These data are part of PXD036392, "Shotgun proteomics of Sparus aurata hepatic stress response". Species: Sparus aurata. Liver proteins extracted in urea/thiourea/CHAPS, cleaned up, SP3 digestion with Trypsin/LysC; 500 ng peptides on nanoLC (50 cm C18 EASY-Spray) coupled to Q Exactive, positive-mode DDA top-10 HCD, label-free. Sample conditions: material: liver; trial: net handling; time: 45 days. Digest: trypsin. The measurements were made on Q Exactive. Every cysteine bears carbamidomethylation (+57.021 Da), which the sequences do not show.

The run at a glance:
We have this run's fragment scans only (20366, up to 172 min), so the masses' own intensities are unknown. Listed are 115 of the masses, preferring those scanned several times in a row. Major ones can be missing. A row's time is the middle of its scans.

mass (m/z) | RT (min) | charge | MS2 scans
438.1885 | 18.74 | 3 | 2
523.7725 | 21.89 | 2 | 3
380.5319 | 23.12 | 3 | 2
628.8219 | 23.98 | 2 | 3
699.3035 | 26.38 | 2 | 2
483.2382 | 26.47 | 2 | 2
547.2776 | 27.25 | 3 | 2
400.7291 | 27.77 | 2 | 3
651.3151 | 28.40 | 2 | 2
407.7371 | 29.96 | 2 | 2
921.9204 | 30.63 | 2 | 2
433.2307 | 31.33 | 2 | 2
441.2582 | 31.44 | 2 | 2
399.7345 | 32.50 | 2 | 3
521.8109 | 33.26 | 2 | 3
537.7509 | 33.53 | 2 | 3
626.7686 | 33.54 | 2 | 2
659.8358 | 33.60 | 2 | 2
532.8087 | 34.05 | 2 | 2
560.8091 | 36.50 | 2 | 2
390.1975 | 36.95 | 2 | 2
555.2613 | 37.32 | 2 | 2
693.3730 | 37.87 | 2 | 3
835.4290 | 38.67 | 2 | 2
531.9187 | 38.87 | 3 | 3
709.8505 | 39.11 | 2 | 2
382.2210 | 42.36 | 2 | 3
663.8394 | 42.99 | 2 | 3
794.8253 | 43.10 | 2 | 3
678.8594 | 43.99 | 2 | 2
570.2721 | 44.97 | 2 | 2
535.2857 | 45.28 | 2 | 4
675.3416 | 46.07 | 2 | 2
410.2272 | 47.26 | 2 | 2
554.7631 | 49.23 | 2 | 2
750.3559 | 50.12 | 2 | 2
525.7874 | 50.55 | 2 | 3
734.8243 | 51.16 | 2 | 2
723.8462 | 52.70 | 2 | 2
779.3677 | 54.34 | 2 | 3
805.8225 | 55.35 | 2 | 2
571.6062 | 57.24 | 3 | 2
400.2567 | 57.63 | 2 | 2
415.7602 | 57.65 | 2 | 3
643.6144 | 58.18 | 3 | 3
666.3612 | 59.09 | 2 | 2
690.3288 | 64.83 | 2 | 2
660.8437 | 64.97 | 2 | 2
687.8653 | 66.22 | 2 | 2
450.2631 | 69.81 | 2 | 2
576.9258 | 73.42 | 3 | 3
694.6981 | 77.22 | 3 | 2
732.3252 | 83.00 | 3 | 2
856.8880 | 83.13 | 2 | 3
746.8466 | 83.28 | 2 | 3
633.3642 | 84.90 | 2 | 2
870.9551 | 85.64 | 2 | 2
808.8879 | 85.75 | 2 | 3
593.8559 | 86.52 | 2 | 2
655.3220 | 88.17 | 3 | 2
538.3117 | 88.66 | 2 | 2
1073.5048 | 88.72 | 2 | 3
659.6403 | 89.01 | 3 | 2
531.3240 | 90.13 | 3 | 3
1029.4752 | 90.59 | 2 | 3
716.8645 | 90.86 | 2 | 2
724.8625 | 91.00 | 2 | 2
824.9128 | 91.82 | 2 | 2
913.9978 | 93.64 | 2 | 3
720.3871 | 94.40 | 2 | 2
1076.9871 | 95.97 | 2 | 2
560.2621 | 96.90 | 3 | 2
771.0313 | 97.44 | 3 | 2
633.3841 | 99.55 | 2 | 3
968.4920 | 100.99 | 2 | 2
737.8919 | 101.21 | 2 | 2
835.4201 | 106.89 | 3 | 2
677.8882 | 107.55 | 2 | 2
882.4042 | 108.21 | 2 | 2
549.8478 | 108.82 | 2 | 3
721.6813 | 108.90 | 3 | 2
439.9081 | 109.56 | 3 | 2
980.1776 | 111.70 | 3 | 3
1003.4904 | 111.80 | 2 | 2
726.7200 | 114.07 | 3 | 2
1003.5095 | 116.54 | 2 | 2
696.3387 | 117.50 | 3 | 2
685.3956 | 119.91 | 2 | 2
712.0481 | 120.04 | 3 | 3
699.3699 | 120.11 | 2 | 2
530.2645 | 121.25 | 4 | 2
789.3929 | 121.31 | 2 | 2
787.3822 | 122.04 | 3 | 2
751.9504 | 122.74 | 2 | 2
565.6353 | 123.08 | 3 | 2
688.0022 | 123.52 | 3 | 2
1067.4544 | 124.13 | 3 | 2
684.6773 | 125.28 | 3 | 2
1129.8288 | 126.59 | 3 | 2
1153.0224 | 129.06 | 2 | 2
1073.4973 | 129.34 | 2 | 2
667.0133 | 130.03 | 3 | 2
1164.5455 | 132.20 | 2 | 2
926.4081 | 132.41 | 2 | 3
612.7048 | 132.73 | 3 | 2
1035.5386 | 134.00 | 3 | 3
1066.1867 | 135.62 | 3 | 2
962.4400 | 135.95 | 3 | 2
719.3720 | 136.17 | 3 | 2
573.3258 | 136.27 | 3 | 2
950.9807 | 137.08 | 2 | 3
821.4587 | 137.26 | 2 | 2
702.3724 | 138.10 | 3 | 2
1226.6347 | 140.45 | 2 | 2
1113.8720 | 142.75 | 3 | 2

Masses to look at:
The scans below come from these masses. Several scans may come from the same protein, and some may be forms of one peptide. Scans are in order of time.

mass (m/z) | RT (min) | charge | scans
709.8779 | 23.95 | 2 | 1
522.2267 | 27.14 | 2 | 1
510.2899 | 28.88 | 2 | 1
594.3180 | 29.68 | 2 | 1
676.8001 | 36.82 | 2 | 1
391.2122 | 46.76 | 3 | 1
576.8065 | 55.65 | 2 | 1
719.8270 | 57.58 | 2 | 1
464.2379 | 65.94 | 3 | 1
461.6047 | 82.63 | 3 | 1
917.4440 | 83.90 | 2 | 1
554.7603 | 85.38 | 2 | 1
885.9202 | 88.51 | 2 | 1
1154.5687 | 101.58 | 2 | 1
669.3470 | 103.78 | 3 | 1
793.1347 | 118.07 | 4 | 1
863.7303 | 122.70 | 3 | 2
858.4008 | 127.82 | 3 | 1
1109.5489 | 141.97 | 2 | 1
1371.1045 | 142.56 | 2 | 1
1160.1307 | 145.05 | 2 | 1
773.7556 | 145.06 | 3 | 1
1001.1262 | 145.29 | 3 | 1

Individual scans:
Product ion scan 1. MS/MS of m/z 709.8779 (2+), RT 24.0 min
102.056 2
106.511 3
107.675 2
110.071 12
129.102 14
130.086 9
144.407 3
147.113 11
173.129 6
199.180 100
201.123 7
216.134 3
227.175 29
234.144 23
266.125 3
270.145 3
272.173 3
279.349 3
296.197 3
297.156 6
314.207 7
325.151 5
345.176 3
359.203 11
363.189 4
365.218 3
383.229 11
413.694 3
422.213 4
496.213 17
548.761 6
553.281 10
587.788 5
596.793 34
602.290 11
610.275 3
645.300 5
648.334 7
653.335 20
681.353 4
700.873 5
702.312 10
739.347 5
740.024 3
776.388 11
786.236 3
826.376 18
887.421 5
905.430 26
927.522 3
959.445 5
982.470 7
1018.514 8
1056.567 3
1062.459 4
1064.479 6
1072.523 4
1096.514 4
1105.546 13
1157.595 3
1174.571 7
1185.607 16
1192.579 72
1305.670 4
Suggested sequence: IISSIEQREESK (confidence 0.99)
Source protein: 14-3-3 protein epsilon (YWHAE, A0A671U3Q7)
Fragment ions:
ion	m/z
a2	199.180
y10	1192.579
y10^2	596.793
b2	227.175
y7	905.430
y2	234.144
y11^2	653.335
b10	1185.607
y1-H2O	129.102
y9	1105.546
y6	776.388
y1	147.113
b4-H2O	383.229
y9^2	553.281
y1-NH3	130.086
y8	1018.514
y5	648.334
internal-IS	201.123
b3	314.207
y10-H2O	1174.571
internal-IS-CO	173.129
precursor-H2O^2	700.873
y10-H2O^2	587.788
y7-H2O	887.421
y11	1305.670
y3	363.189
b8	927.522
b9	1056.567
b3-H2O	296.197
y3-H2O	345.176
y2-H2O	216.134
E immonium	102.056

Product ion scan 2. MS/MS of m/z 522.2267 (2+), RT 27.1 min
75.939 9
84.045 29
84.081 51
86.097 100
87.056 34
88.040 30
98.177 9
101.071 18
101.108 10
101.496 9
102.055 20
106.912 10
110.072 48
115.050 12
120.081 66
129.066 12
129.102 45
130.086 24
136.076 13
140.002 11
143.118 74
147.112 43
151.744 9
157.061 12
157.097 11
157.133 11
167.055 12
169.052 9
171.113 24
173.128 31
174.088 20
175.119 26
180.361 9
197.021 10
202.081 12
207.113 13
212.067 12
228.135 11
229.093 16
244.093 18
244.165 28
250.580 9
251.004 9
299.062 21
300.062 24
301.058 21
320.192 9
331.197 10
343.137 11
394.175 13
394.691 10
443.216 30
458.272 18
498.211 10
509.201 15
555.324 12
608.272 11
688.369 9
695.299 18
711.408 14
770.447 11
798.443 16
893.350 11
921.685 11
Suggested sequence: NSFSVDCSK (confidence 0.99)
Source protein: Filamin A (flna, A0A671TL89)
Fragment ions:
ion	m/z
F immonium	120.081
K-NH3 immonium	84.081
y1-H2O	129.102
y1	147.112
a1	87.056
D immonium	88.040
y1-NH3	130.086
a2	174.088
y6	695.299
y4	509.201
y3	394.175
b2	202.081
y5	608.272
K immonium	101.108

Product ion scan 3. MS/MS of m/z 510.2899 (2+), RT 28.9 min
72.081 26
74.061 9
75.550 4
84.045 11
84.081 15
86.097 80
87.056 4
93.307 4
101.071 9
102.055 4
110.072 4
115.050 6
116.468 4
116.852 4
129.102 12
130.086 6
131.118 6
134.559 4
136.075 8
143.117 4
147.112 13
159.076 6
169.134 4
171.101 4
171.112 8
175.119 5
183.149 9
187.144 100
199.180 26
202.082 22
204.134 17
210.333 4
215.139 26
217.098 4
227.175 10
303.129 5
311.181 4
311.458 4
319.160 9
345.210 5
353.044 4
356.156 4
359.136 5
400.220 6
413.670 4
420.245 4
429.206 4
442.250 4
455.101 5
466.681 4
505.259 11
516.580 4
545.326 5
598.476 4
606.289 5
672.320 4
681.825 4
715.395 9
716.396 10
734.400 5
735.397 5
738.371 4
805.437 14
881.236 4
Suggested sequence: TLASGAVSSVK (confidence 0.70) / something unlisted (confidence 0.30)
Source protein: Isoaspartyl peptidase/L-asparaginase (si:dkey-103j14.5, A0A671WST8), if the peptide is right
Fragment ions:
ion	m/z
a2	187.144
L/I immonium	86.097
b2	215.139
V immonium	72.081
K-NH3 immonium	84.081
y9	805.437
y1	147.112
y1-H2O	129.102
y8-H2O	716.396
a1	74.061
internal-AV	171.112
internal-AS	159.076
y1-NH3	130.086
y8	734.400
y4	420.245
internal-AV-CO	143.117
Likely also present: SNTPISVDGK [z=2] - b2 202.082, y2 204.134, b3 303.129, y3 319.160, y5 505.259, y7 715.395

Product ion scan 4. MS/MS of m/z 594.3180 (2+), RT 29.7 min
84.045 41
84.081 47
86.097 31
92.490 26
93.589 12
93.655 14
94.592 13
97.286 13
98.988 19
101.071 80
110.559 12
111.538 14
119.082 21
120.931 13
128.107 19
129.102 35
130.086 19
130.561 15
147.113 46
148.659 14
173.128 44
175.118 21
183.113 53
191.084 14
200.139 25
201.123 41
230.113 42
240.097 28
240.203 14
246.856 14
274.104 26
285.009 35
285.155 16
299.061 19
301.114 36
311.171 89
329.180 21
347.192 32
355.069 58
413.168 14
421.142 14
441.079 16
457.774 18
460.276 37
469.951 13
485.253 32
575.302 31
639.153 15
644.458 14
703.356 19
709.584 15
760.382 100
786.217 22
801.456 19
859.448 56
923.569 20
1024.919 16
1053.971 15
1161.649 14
Suggested sequence: VTQVGQDLAEK (confidence 0.99)
Source protein: Apolipoprotein C-I (A0A2R2UL18)
Fragment ions:
ion	m/z
y7	760.382
b3-H2O	311.171
Q immonium	101.071
y8	859.448
b2-H2O	183.113
K-NH3 immonium	84.081
y1	147.113
a2	173.128
b2	201.123
E-H2O immonium	84.045
y4	460.276
internal-GQD	301.114
y1-H2O	129.102
y3	347.192
y9-H2O^2	485.253
L/I immonium	86.097
y5	575.302
b3	329.180
y6	703.356
y1-NH3	130.086
internal-QVG	285.155

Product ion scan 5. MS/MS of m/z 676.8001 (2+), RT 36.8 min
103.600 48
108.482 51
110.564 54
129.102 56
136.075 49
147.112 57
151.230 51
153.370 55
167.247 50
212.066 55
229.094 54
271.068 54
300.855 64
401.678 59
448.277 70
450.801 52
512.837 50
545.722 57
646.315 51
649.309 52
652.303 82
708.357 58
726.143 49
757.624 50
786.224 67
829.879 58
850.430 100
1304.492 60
Suggested sequence: NNGGCAAMETLSK (confidence 0.90)
Source protein: Phosphoserine aminotransferase (PSAT1, A0A671XPG8)
Fragment ions:
ion	m/z
y8	850.430
y4	448.277
y6	708.357
y1	147.112
y1-H2O	129.102
b2-NH3	212.066
b2	229.094

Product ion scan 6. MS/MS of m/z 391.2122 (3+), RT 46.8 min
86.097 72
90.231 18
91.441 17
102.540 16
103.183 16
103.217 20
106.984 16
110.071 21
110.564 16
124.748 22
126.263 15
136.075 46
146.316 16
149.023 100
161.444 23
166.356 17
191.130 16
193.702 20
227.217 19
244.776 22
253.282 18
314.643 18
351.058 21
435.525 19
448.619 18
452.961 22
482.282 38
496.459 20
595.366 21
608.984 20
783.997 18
Suggested sequence: QEGYVLGLHR (confidence 0.60) / something unlisted (confidence 0.40)
Source protein: Fetuin B (LOC115591718, A0A671VS13), if the peptide is right
Fragment ions:
ion	m/z
L/I immonium	86.097
Y immonium	136.075
y4	482.282
y5	595.366
H immonium	110.071

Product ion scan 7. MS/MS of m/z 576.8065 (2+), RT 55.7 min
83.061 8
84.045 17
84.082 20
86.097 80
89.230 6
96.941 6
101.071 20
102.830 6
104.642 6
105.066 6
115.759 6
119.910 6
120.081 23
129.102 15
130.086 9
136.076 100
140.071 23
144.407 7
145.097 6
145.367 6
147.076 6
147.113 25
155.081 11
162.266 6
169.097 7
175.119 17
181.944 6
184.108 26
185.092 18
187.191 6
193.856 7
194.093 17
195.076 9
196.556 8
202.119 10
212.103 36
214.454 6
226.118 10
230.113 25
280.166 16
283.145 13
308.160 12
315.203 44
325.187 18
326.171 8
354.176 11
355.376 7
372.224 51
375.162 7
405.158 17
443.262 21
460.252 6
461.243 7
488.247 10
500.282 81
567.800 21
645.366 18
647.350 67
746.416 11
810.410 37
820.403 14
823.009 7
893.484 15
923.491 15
Suggested sequence: QTIYFGAGPAK (confidence 0.99)
Source protein: Phosphoserine aminotransferase (PSAT1, A0A671XPG8)
Fragment ions:
ion	m/z
Y immonium	136.076
y6	500.282
L/I immonium	86.097
y7	647.350
y4	372.224
y3	315.203
y8	810.410
b2-H2O	212.103
y1	147.113
b2	230.113
F immonium	120.081
precursor-H2O^2	567.800
y5	443.262
a1	101.071
K-NH3 immonium	84.082
b3-H2O	325.187
Q-NH3 immonium	84.045
y1-H2O	129.102
y9	923.491
b8-H2O	820.403
internal-GP	155.081
a2	202.119
b4-H2O	488.247
internal-AGP	226.118
y1-NH3	130.086
b3-NH3	326.171
internal-PA	169.097

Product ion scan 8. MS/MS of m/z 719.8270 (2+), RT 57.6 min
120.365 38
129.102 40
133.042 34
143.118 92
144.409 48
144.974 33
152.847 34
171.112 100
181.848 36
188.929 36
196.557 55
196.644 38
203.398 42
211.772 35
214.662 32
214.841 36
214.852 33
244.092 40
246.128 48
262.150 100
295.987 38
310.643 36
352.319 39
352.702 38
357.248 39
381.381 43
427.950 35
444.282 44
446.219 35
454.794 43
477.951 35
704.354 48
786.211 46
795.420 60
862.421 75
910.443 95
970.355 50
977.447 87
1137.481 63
Suggested sequence: TSLCDGTVLDDSR (confidence 0.90)
Source protein: peptidylprolyl isomerase (AIP, A0A671X2U0)
Fragment ions:
ion	m/z
y2	262.150
y9	977.447
y8	862.421
y10	1137.481
y6	704.354
C(cam) immonium	133.042

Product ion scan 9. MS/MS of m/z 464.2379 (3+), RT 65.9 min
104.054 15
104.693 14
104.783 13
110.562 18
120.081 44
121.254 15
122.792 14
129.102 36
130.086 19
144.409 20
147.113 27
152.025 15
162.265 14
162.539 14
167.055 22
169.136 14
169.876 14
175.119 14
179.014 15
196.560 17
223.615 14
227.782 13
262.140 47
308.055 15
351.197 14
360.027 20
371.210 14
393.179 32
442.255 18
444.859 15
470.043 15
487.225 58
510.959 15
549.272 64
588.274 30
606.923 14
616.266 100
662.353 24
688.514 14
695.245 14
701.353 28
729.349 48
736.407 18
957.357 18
Suggested sequence: GRGTDELLGVMDK (confidence 0.99)
Source protein: 2-amino-3-ketobutyrate coenzyme A ligase, mitochondrial (GCAT, A0A671YMF8)
Fragment ions:
ion	m/z
b6	616.266
y5	549.272
b5	487.225
b7	729.349
y2	262.140
y1-H2O	129.102
y3	393.179
a6	588.274
a7	701.353
y1	147.113
y6	662.353
y1-NH3	130.086
M immonium	104.054

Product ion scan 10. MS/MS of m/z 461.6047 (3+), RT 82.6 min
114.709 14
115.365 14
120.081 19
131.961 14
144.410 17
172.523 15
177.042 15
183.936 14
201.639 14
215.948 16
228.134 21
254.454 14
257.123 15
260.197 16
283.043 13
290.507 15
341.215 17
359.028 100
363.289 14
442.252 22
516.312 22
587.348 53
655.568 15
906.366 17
Suggested sequence: VQLPSSLAAGAQLK (confidence 0.90)
Source protein: Dolichyl-diphosphooligosaccharide--protein glycosyltransferase subunit 1 (RPN1, A0A671VF76)
Fragment ions:
ion	m/z
y6	587.348
y5	516.312
b2	228.134
b3	341.215
y2	260.197
internal-GAQ	257.123

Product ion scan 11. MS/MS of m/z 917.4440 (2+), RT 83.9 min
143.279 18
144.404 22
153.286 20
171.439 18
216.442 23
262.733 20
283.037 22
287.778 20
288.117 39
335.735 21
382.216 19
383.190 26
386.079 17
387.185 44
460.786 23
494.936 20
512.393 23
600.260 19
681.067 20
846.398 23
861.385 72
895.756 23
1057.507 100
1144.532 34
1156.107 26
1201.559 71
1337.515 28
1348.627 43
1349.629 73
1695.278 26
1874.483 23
Suggested sequence: TGEVVFGSPVPVCSENR (confidence 0.90)
Source protein: Thimet oligopeptidase (THOP1, A0A671VJU2)
Fragment ions:
ion	m/z
y9	1057.507
y7	861.385
y11	1201.559
b4	387.185
y12	1348.627
b3	288.117
y10	1144.532

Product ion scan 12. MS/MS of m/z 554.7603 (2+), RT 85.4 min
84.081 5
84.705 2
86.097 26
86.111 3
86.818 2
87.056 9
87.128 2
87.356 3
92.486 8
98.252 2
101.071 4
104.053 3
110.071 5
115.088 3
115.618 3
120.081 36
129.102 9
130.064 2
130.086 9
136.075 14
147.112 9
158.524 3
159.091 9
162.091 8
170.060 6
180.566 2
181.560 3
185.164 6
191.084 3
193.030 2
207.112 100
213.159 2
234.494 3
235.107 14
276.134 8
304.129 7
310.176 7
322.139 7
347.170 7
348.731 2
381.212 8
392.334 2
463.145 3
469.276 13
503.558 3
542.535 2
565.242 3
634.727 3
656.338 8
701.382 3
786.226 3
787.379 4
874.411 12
Suggested sequence: SFSMFQAYK (confidence 0.99)
Source protein: Zgc:162396 (zgc:162396, A0A671VYS5)
Fragment ions:
ion	m/z
a2	207.112
F immonium	120.081
b2	235.107
Y immonium	136.075
y7	874.411
y1-H2O	129.102
y1-NH3	130.086
y1	147.112
y5	656.338
y3	381.212
internal-FQ	276.134
internal-FQA	347.170
b3-H2O	304.129
y2	310.176
b3	322.139
K-NH3 immonium	84.081
Q immonium	101.071
y6	787.379
M immonium	104.053

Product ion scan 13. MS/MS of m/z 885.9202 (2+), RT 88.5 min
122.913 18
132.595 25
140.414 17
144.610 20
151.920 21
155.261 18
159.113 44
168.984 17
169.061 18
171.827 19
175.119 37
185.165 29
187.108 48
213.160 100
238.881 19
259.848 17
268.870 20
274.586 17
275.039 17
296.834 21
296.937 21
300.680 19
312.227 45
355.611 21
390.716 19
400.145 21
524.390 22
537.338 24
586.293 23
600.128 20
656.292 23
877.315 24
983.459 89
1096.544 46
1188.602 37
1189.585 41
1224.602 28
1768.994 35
Suggested sequence: SVADSSQLSLQYMADR (confidence 0.90)
Source protein: Isoaspartyl peptidase/L-asparaginase (si:dkey-103j14.5, A0A671WST8)
Fragment ions:
ion	m/z
y8	983.459
b2	187.108
y9	1096.544
a2	159.113
y1	175.119
y10	1224.602

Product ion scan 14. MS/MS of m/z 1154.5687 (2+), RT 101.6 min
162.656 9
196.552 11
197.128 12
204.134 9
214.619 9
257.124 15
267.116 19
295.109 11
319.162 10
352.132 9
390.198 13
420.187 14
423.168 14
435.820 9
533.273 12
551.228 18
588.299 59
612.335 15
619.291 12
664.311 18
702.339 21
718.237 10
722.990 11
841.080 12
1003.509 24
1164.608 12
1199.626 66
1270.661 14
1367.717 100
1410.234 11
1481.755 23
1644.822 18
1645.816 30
Suggested sequence: CFSRLDWPVRTLSFSHDGK (confidence 0.60) / something unlisted (confidence 0.40)
Source protein: THO complex subunit 3 (THOC3, A0A671UEL8), if the peptide is right
Fragment ions:
ion	m/z
y14 13C	1645.816
b4	551.228
b5	664.311
y14	1644.822
y3	319.162
y2	204.134

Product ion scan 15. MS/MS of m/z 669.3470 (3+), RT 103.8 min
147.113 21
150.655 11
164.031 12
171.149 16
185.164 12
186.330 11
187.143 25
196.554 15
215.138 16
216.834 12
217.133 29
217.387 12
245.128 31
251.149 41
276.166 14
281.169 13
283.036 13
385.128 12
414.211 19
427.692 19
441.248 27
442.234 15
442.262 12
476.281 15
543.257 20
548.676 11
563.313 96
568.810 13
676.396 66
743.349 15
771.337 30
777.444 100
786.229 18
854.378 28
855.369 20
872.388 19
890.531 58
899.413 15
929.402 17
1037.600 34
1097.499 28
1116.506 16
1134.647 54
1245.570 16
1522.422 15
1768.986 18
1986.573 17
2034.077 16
Suggested sequence: IHYENNTPFLTISSITR (confidence 0.99)
Source protein: Dolichyl-diphosphooligosaccharide--protein glycosyltransferase subunit 1 (RPN1, A0A671VF76)
Fragment ions:
ion	m/z
y7	777.444
y5	563.313
y6	676.396
y8	890.531
y10	1134.647
b2	251.149
y9	1037.600
internal-PF	245.128
b6	771.337
internal-PF-CO	217.133
b7-H2O	854.378
internal-LT-CO	187.143
b4	543.257
b7-NH3	855.369
b3	414.211
b7-H2O^2	427.692
b7	872.388
b9	1116.506
internal-LT	215.138
a6	743.349
y4	476.281
y2	276.166

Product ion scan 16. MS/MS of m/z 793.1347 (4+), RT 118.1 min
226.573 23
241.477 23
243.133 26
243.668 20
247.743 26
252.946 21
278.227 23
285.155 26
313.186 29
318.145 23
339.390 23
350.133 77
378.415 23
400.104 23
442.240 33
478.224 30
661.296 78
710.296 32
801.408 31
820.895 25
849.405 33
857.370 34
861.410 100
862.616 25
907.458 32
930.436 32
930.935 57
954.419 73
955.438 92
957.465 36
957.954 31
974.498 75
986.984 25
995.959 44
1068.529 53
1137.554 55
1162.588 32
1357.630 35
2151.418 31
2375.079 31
Suggested sequence: LGNPSKNDEIIEYGPFRDVAPFSEDTMK (confidence 0.90)
Source protein: Dolichyl-diphosphooligosaccharide--protein glycosyltransferase subunit 1 (RPN1, A0A671VF76)
Fragment ions:
ion	m/z
b9	955.438
internal-EYG	350.133
y8	954.419
y16^2 13C	930.935
b10	1068.529
b17-NH3^2	957.465
y7	857.370
internal-RDVA	442.240
y6	710.296
y16^2	930.436
b9^2	478.224
internal-PSK	313.186
b3	285.155
internal-YGP	318.145

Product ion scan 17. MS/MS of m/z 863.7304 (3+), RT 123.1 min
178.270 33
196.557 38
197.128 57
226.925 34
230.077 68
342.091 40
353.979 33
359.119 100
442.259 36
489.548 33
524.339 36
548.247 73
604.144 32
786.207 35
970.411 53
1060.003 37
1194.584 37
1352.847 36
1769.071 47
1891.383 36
Suggested sequence: NDEIIEYGPFRDVAPFSEDTM[Oxidation]K (confidence 0.60) / something unlisted (confidence 0.40)
Source protein: Dolichyl-diphosphooligosaccharide--protein glycosyltransferase subunit 1 (RPN1, A0A671VF76), if the peptide is right
Fragment ions:
ion	m/z
b3	359.119
b2	230.077
y8	970.411
b3-NH3	342.091

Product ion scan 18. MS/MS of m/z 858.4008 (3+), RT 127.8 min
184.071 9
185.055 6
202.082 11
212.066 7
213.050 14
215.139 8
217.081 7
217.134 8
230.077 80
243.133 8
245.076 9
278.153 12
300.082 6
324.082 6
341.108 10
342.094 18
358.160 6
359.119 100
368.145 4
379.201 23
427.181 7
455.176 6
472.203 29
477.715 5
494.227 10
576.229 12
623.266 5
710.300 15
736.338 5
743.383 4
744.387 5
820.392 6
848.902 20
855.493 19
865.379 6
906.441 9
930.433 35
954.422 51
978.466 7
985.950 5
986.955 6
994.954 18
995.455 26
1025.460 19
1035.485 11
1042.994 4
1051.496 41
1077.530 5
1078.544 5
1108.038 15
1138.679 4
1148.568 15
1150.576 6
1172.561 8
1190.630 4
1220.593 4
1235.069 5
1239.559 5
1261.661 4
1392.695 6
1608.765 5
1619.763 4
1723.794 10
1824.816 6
Compared with scan 16, this peptide measures about 596.33 Da lighter. Recurring here: scan 16's y6, y8 and y16^2. Shifted by that mass: that scan's b9 to 359.119 (b3 here), b10 to 472.203 (b4 here).
Suggested sequence: NDEIIEYGPFRDVAPFSEDTMK (confidence 0.99)
Source protein: Dolichyl-diphosphooligosaccharide--protein glycosyltransferase subunit 1 (RPN1, A0A671VF76)
Fragment ions:
ion	m/z
b3	359.119
b2	230.077
y8	954.422
y18^2	1051.496
y16^2	930.433
b4	472.203
y17^2 13C	995.455
y3	379.201
y15^2	848.902
y9	1025.460
y17^2	994.954
b3-NH3	342.094
y19^2	1108.038
y6	710.300
b2-NH3	213.050
y2	278.153
internal-PFSED	576.229
a2	202.082
b3-H2O	341.108
y4	494.227
internal-DE	245.076
y20^2	1172.561
internal-EI-CO	215.139
internal-EI	243.133
internal-SE	217.081
b2-H2O	212.066
y14^2	820.392
b4-NH3	455.176
internal-DEI	358.160
y11	1239.559
y5	623.266
y8^2	477.715
y17-H2O^2	985.950
b14	1619.763

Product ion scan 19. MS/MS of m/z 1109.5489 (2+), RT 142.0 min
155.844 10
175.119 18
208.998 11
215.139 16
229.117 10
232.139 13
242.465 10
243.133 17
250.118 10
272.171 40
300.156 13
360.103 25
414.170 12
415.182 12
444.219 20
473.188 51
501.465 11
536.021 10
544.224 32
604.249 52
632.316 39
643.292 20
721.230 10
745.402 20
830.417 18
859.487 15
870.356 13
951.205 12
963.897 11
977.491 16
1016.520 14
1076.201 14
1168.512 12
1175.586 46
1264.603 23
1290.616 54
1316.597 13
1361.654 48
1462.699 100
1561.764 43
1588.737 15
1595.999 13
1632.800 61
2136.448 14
Suggested sequence: IEDDIAVTADGMELLTCVPR (confidence 0.90)
Source protein: Xaa-Pro dipeptidase (PEPD, A0A671XC45)
Fragment ions:
ion	m/z
y13	1462.699
y15	1632.800
y11	1290.616
b4	473.188
y12	1361.654
y10	1175.586
y14	1561.764
y2	272.171
y5	632.316
internal-EDD	360.103
y6	745.402
y1	175.119
b2	243.133
a2	215.139
internal-DIA	300.156
internal-DDIA	415.182
internal-DI	229.117

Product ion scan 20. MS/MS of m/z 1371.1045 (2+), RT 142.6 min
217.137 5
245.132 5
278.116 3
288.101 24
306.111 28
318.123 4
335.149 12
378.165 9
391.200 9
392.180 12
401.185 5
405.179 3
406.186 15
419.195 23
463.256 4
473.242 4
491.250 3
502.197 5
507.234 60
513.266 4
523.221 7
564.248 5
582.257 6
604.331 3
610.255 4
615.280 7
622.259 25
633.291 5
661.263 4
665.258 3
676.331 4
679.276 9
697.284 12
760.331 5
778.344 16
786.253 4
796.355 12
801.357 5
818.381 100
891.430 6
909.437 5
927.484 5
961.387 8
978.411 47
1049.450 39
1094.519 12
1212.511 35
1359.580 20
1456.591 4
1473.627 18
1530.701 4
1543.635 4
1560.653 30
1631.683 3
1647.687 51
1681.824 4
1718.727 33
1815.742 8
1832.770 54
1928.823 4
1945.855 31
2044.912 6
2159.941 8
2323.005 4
Suggested sequence: SSMIYDVINASSNFYACPVDTACR (confidence 0.99)
Source protein: Phosphoserine aminotransferase (PSAT1, A0A671XPG8)
Fragment ions:
ion	m/z
y7	818.381
y4	507.234
y16	1832.770
y14	1647.687
y8	978.411
y9	1049.450
y10	1212.511
y15	1718.727
y17	1945.855
y13	1560.653
b3	306.111
y5	622.259
b3-H2O	288.101
b4	419.195
y11	1359.580
y12	1473.627
b7-H2O	778.344
y3	406.186
b7	796.355
b10	1094.519
y2	335.149
b6	697.284
internal-IYD	392.180
a4	391.200
internal-YDV	378.165
b6-H2O	679.276
y8-NH3	961.387
y16-NH3	1815.742
y19	2159.941
internal-MIYD	523.221
y18	2044.912
b5	582.257
b8-H2O	891.430
b8	909.437
b4-H2O	401.185
internal-MI	245.132
y7-NH3	801.357
internal-MI-CO	217.137
b5-H2O	564.248
y20	2323.005
y13-NH3	1543.635
y12-NH3	1456.591
y2-NH3	318.123
y17-NH3	1928.823
internal-IYDV	491.250
a3	278.116

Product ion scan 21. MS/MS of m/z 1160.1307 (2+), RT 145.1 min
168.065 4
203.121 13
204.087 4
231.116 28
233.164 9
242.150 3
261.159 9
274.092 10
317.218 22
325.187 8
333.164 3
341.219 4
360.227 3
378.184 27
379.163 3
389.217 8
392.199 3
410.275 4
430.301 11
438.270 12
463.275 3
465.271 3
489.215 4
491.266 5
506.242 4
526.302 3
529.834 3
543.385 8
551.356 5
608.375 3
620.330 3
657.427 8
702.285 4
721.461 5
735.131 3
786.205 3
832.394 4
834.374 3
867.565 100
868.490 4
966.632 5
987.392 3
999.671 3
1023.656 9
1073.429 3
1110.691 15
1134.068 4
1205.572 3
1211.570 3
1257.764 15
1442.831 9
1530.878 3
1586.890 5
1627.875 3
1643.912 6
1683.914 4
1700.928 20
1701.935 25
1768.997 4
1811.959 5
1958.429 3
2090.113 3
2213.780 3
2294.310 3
Suggested sequence: VMFLQGGGSGQFSGVPLNLIGLK (confidence 0.99)
Source protein: Phosphoserine aminotransferase (PSAT1, A0A671XPG8)
Fragment ions:
ion	m/z
y8	867.565
b2	231.116
b3	378.184
y18 13C	1701.935
y3	317.218
y18	1700.928
y11	1110.691
y12	1257.764
a2	203.121
internal-PLNL	438.270
y4	430.301
internal-FL	261.159
y14	1442.831
internal-FL-CO	233.164
y10	1023.656
internal-PLN	325.187
y6	657.427
internal-FLQ	389.217
y5	543.385
y17	1643.912
b4	491.266
y9	966.632
y19-NH3	1811.959
internal-PLNLI	551.356
y16	1586.890
internal-LNL	341.219
y18-NH3	1683.914
internal-MFL	392.199
internal-LQ	242.150
internal-PLNLIG	608.375
a4	463.275

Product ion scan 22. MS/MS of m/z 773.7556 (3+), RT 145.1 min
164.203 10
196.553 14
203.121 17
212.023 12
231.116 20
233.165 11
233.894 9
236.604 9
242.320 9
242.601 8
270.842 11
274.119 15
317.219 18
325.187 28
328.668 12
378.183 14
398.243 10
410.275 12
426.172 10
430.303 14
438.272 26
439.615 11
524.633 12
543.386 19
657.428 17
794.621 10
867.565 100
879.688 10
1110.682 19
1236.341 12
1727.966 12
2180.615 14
Same neutral mass as scan 21, at another charge and at about the same time. Shared peaks include scan 21's b2, b3, y3, y4, y5, y6, y8 and y11.
Suggested sequence: VMFLQGGGSGQFSGVPLNLIGLK (confidence 0.90)
Source protein: Phosphoserine aminotransferase (PSAT1, A0A671XPG8)
Fragment ions:
ion	m/z
y8	867.565
internal-PLN	325.187
internal-PLNL	438.272
b2	231.116
y11	1110.682
y5	543.386
y3	317.219
y6	657.428
a2	203.121
b3	378.183
y4	430.303
internal-NLIG	398.243

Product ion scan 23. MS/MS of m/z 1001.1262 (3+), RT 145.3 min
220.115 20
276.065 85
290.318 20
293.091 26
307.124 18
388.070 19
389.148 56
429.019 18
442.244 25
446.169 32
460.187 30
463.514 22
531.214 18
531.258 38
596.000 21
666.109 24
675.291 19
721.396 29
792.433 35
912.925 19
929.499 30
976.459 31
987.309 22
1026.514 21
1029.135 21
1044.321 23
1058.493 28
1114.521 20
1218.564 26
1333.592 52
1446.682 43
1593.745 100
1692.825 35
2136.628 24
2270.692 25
Suggested sequence: GICDLAEQYGAMVFIDECHATGFLGAR (confidence 0.90)
Source protein: 2-amino-3-ketobutyrate coenzyme A ligase, mitochondrial (GCAT, A0A671YMF8)
Fragment ions:
ion	m/z
y14	1593.745
internal-ICD	389.148
y12	1333.592
y13	1446.682
y15	1692.825
y8	792.433
b4	446.169
y18^2	976.459
y9	929.499
internal-CDLA	460.187
y7	721.396
y11	1218.564

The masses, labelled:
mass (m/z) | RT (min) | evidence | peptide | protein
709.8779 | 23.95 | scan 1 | IISSIEQREESK | YWHAE
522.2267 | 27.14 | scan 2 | NSFSVDCSK | flna
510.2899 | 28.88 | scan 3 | TLASGAVSSVK (uncertain) | si:dkey-103j14.5, if the peptide is right
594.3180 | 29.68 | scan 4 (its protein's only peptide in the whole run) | VTQVGQDLAEK | Apolipoprotein C-I (A0A2R2UL18) (rests on one peptide)
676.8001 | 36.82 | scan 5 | NNGGCAAMETLSK | PSAT1
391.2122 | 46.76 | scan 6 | QEGYVLGLHR (uncertain) | Fetuin B (A0A671VS13), if the peptide is right
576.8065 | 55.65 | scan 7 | QTIYFGAGPAK | PSAT1
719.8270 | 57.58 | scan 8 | TSLCDGTVLDDSR | AIP
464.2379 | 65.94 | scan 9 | GRGTDELLGVMDK | GCAT
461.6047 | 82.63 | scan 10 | VQLPSSLAAGAQLK | RPN1
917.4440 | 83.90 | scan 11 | TGEVVFGSPVPVCSENR | THOP1
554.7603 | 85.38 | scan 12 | SFSMFQAYK | Zgc:162396 (A0A671VYS5)
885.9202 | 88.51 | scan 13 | SVADSSQLSLQYMADR | si:dkey-103j14.5
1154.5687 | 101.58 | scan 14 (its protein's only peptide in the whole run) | CFSRLDWPVRTLSFSHDGK (uncertain) | THOC3, if the peptide is right (rests on one peptide)
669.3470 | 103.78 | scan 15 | IHYENNTPFLTISSITR | RPN1
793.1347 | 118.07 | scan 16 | LGNPSKNDEIIEYGPFRDVAPFSEDTMK | RPN1
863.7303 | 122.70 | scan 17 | NDEIIEYGPFRDVAPFSEDTM[Oxidation]K (uncertain) | RPN1, if the peptide is right
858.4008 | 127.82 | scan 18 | NDEIIEYGPFRDVAPFSEDTMK | RPN1
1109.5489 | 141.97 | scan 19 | IEDDIAVTADGMELLTCVPR | PEPD
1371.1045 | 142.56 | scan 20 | SSMIYDVINASSNFYACPVDTACR | PSAT1
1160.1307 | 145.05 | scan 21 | VMFLQGGGSGQFSGVPLNLIGLK | PSAT1
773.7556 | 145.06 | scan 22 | VMFLQGGGSGQFSGVPLNLIGLK | PSAT1
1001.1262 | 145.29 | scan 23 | GICDLAEQYGAMVFIDECHATGFLGAR | GCAT

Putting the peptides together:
- Scans 5, 7, 20, 21 and 22: 4 peptides of Phosphoserine aminotransferase (PSAT1, A0A671XPG8). These scans cover residues 5-15, 71-93, 259-271 and 274-297 of its 368 residues.
- Scans 9 and 23: 2 peptides of 2-amino-3-ketobutyrate coenzyme A ligase, mitochondrial (GCAT, A0A671YMF8). These scans cover residues 222-261 of its 425 residues.
- Scans 10, 15, 16 and 18: 4 peptides of Dolichyl-diphosphooligosaccharide--protein glycosyltransferase subunit 1 (RPN1, A0A671VF76). These scans cover residues 112-125 and 185-229 of its 604 residues. Scan 17 may belong here too.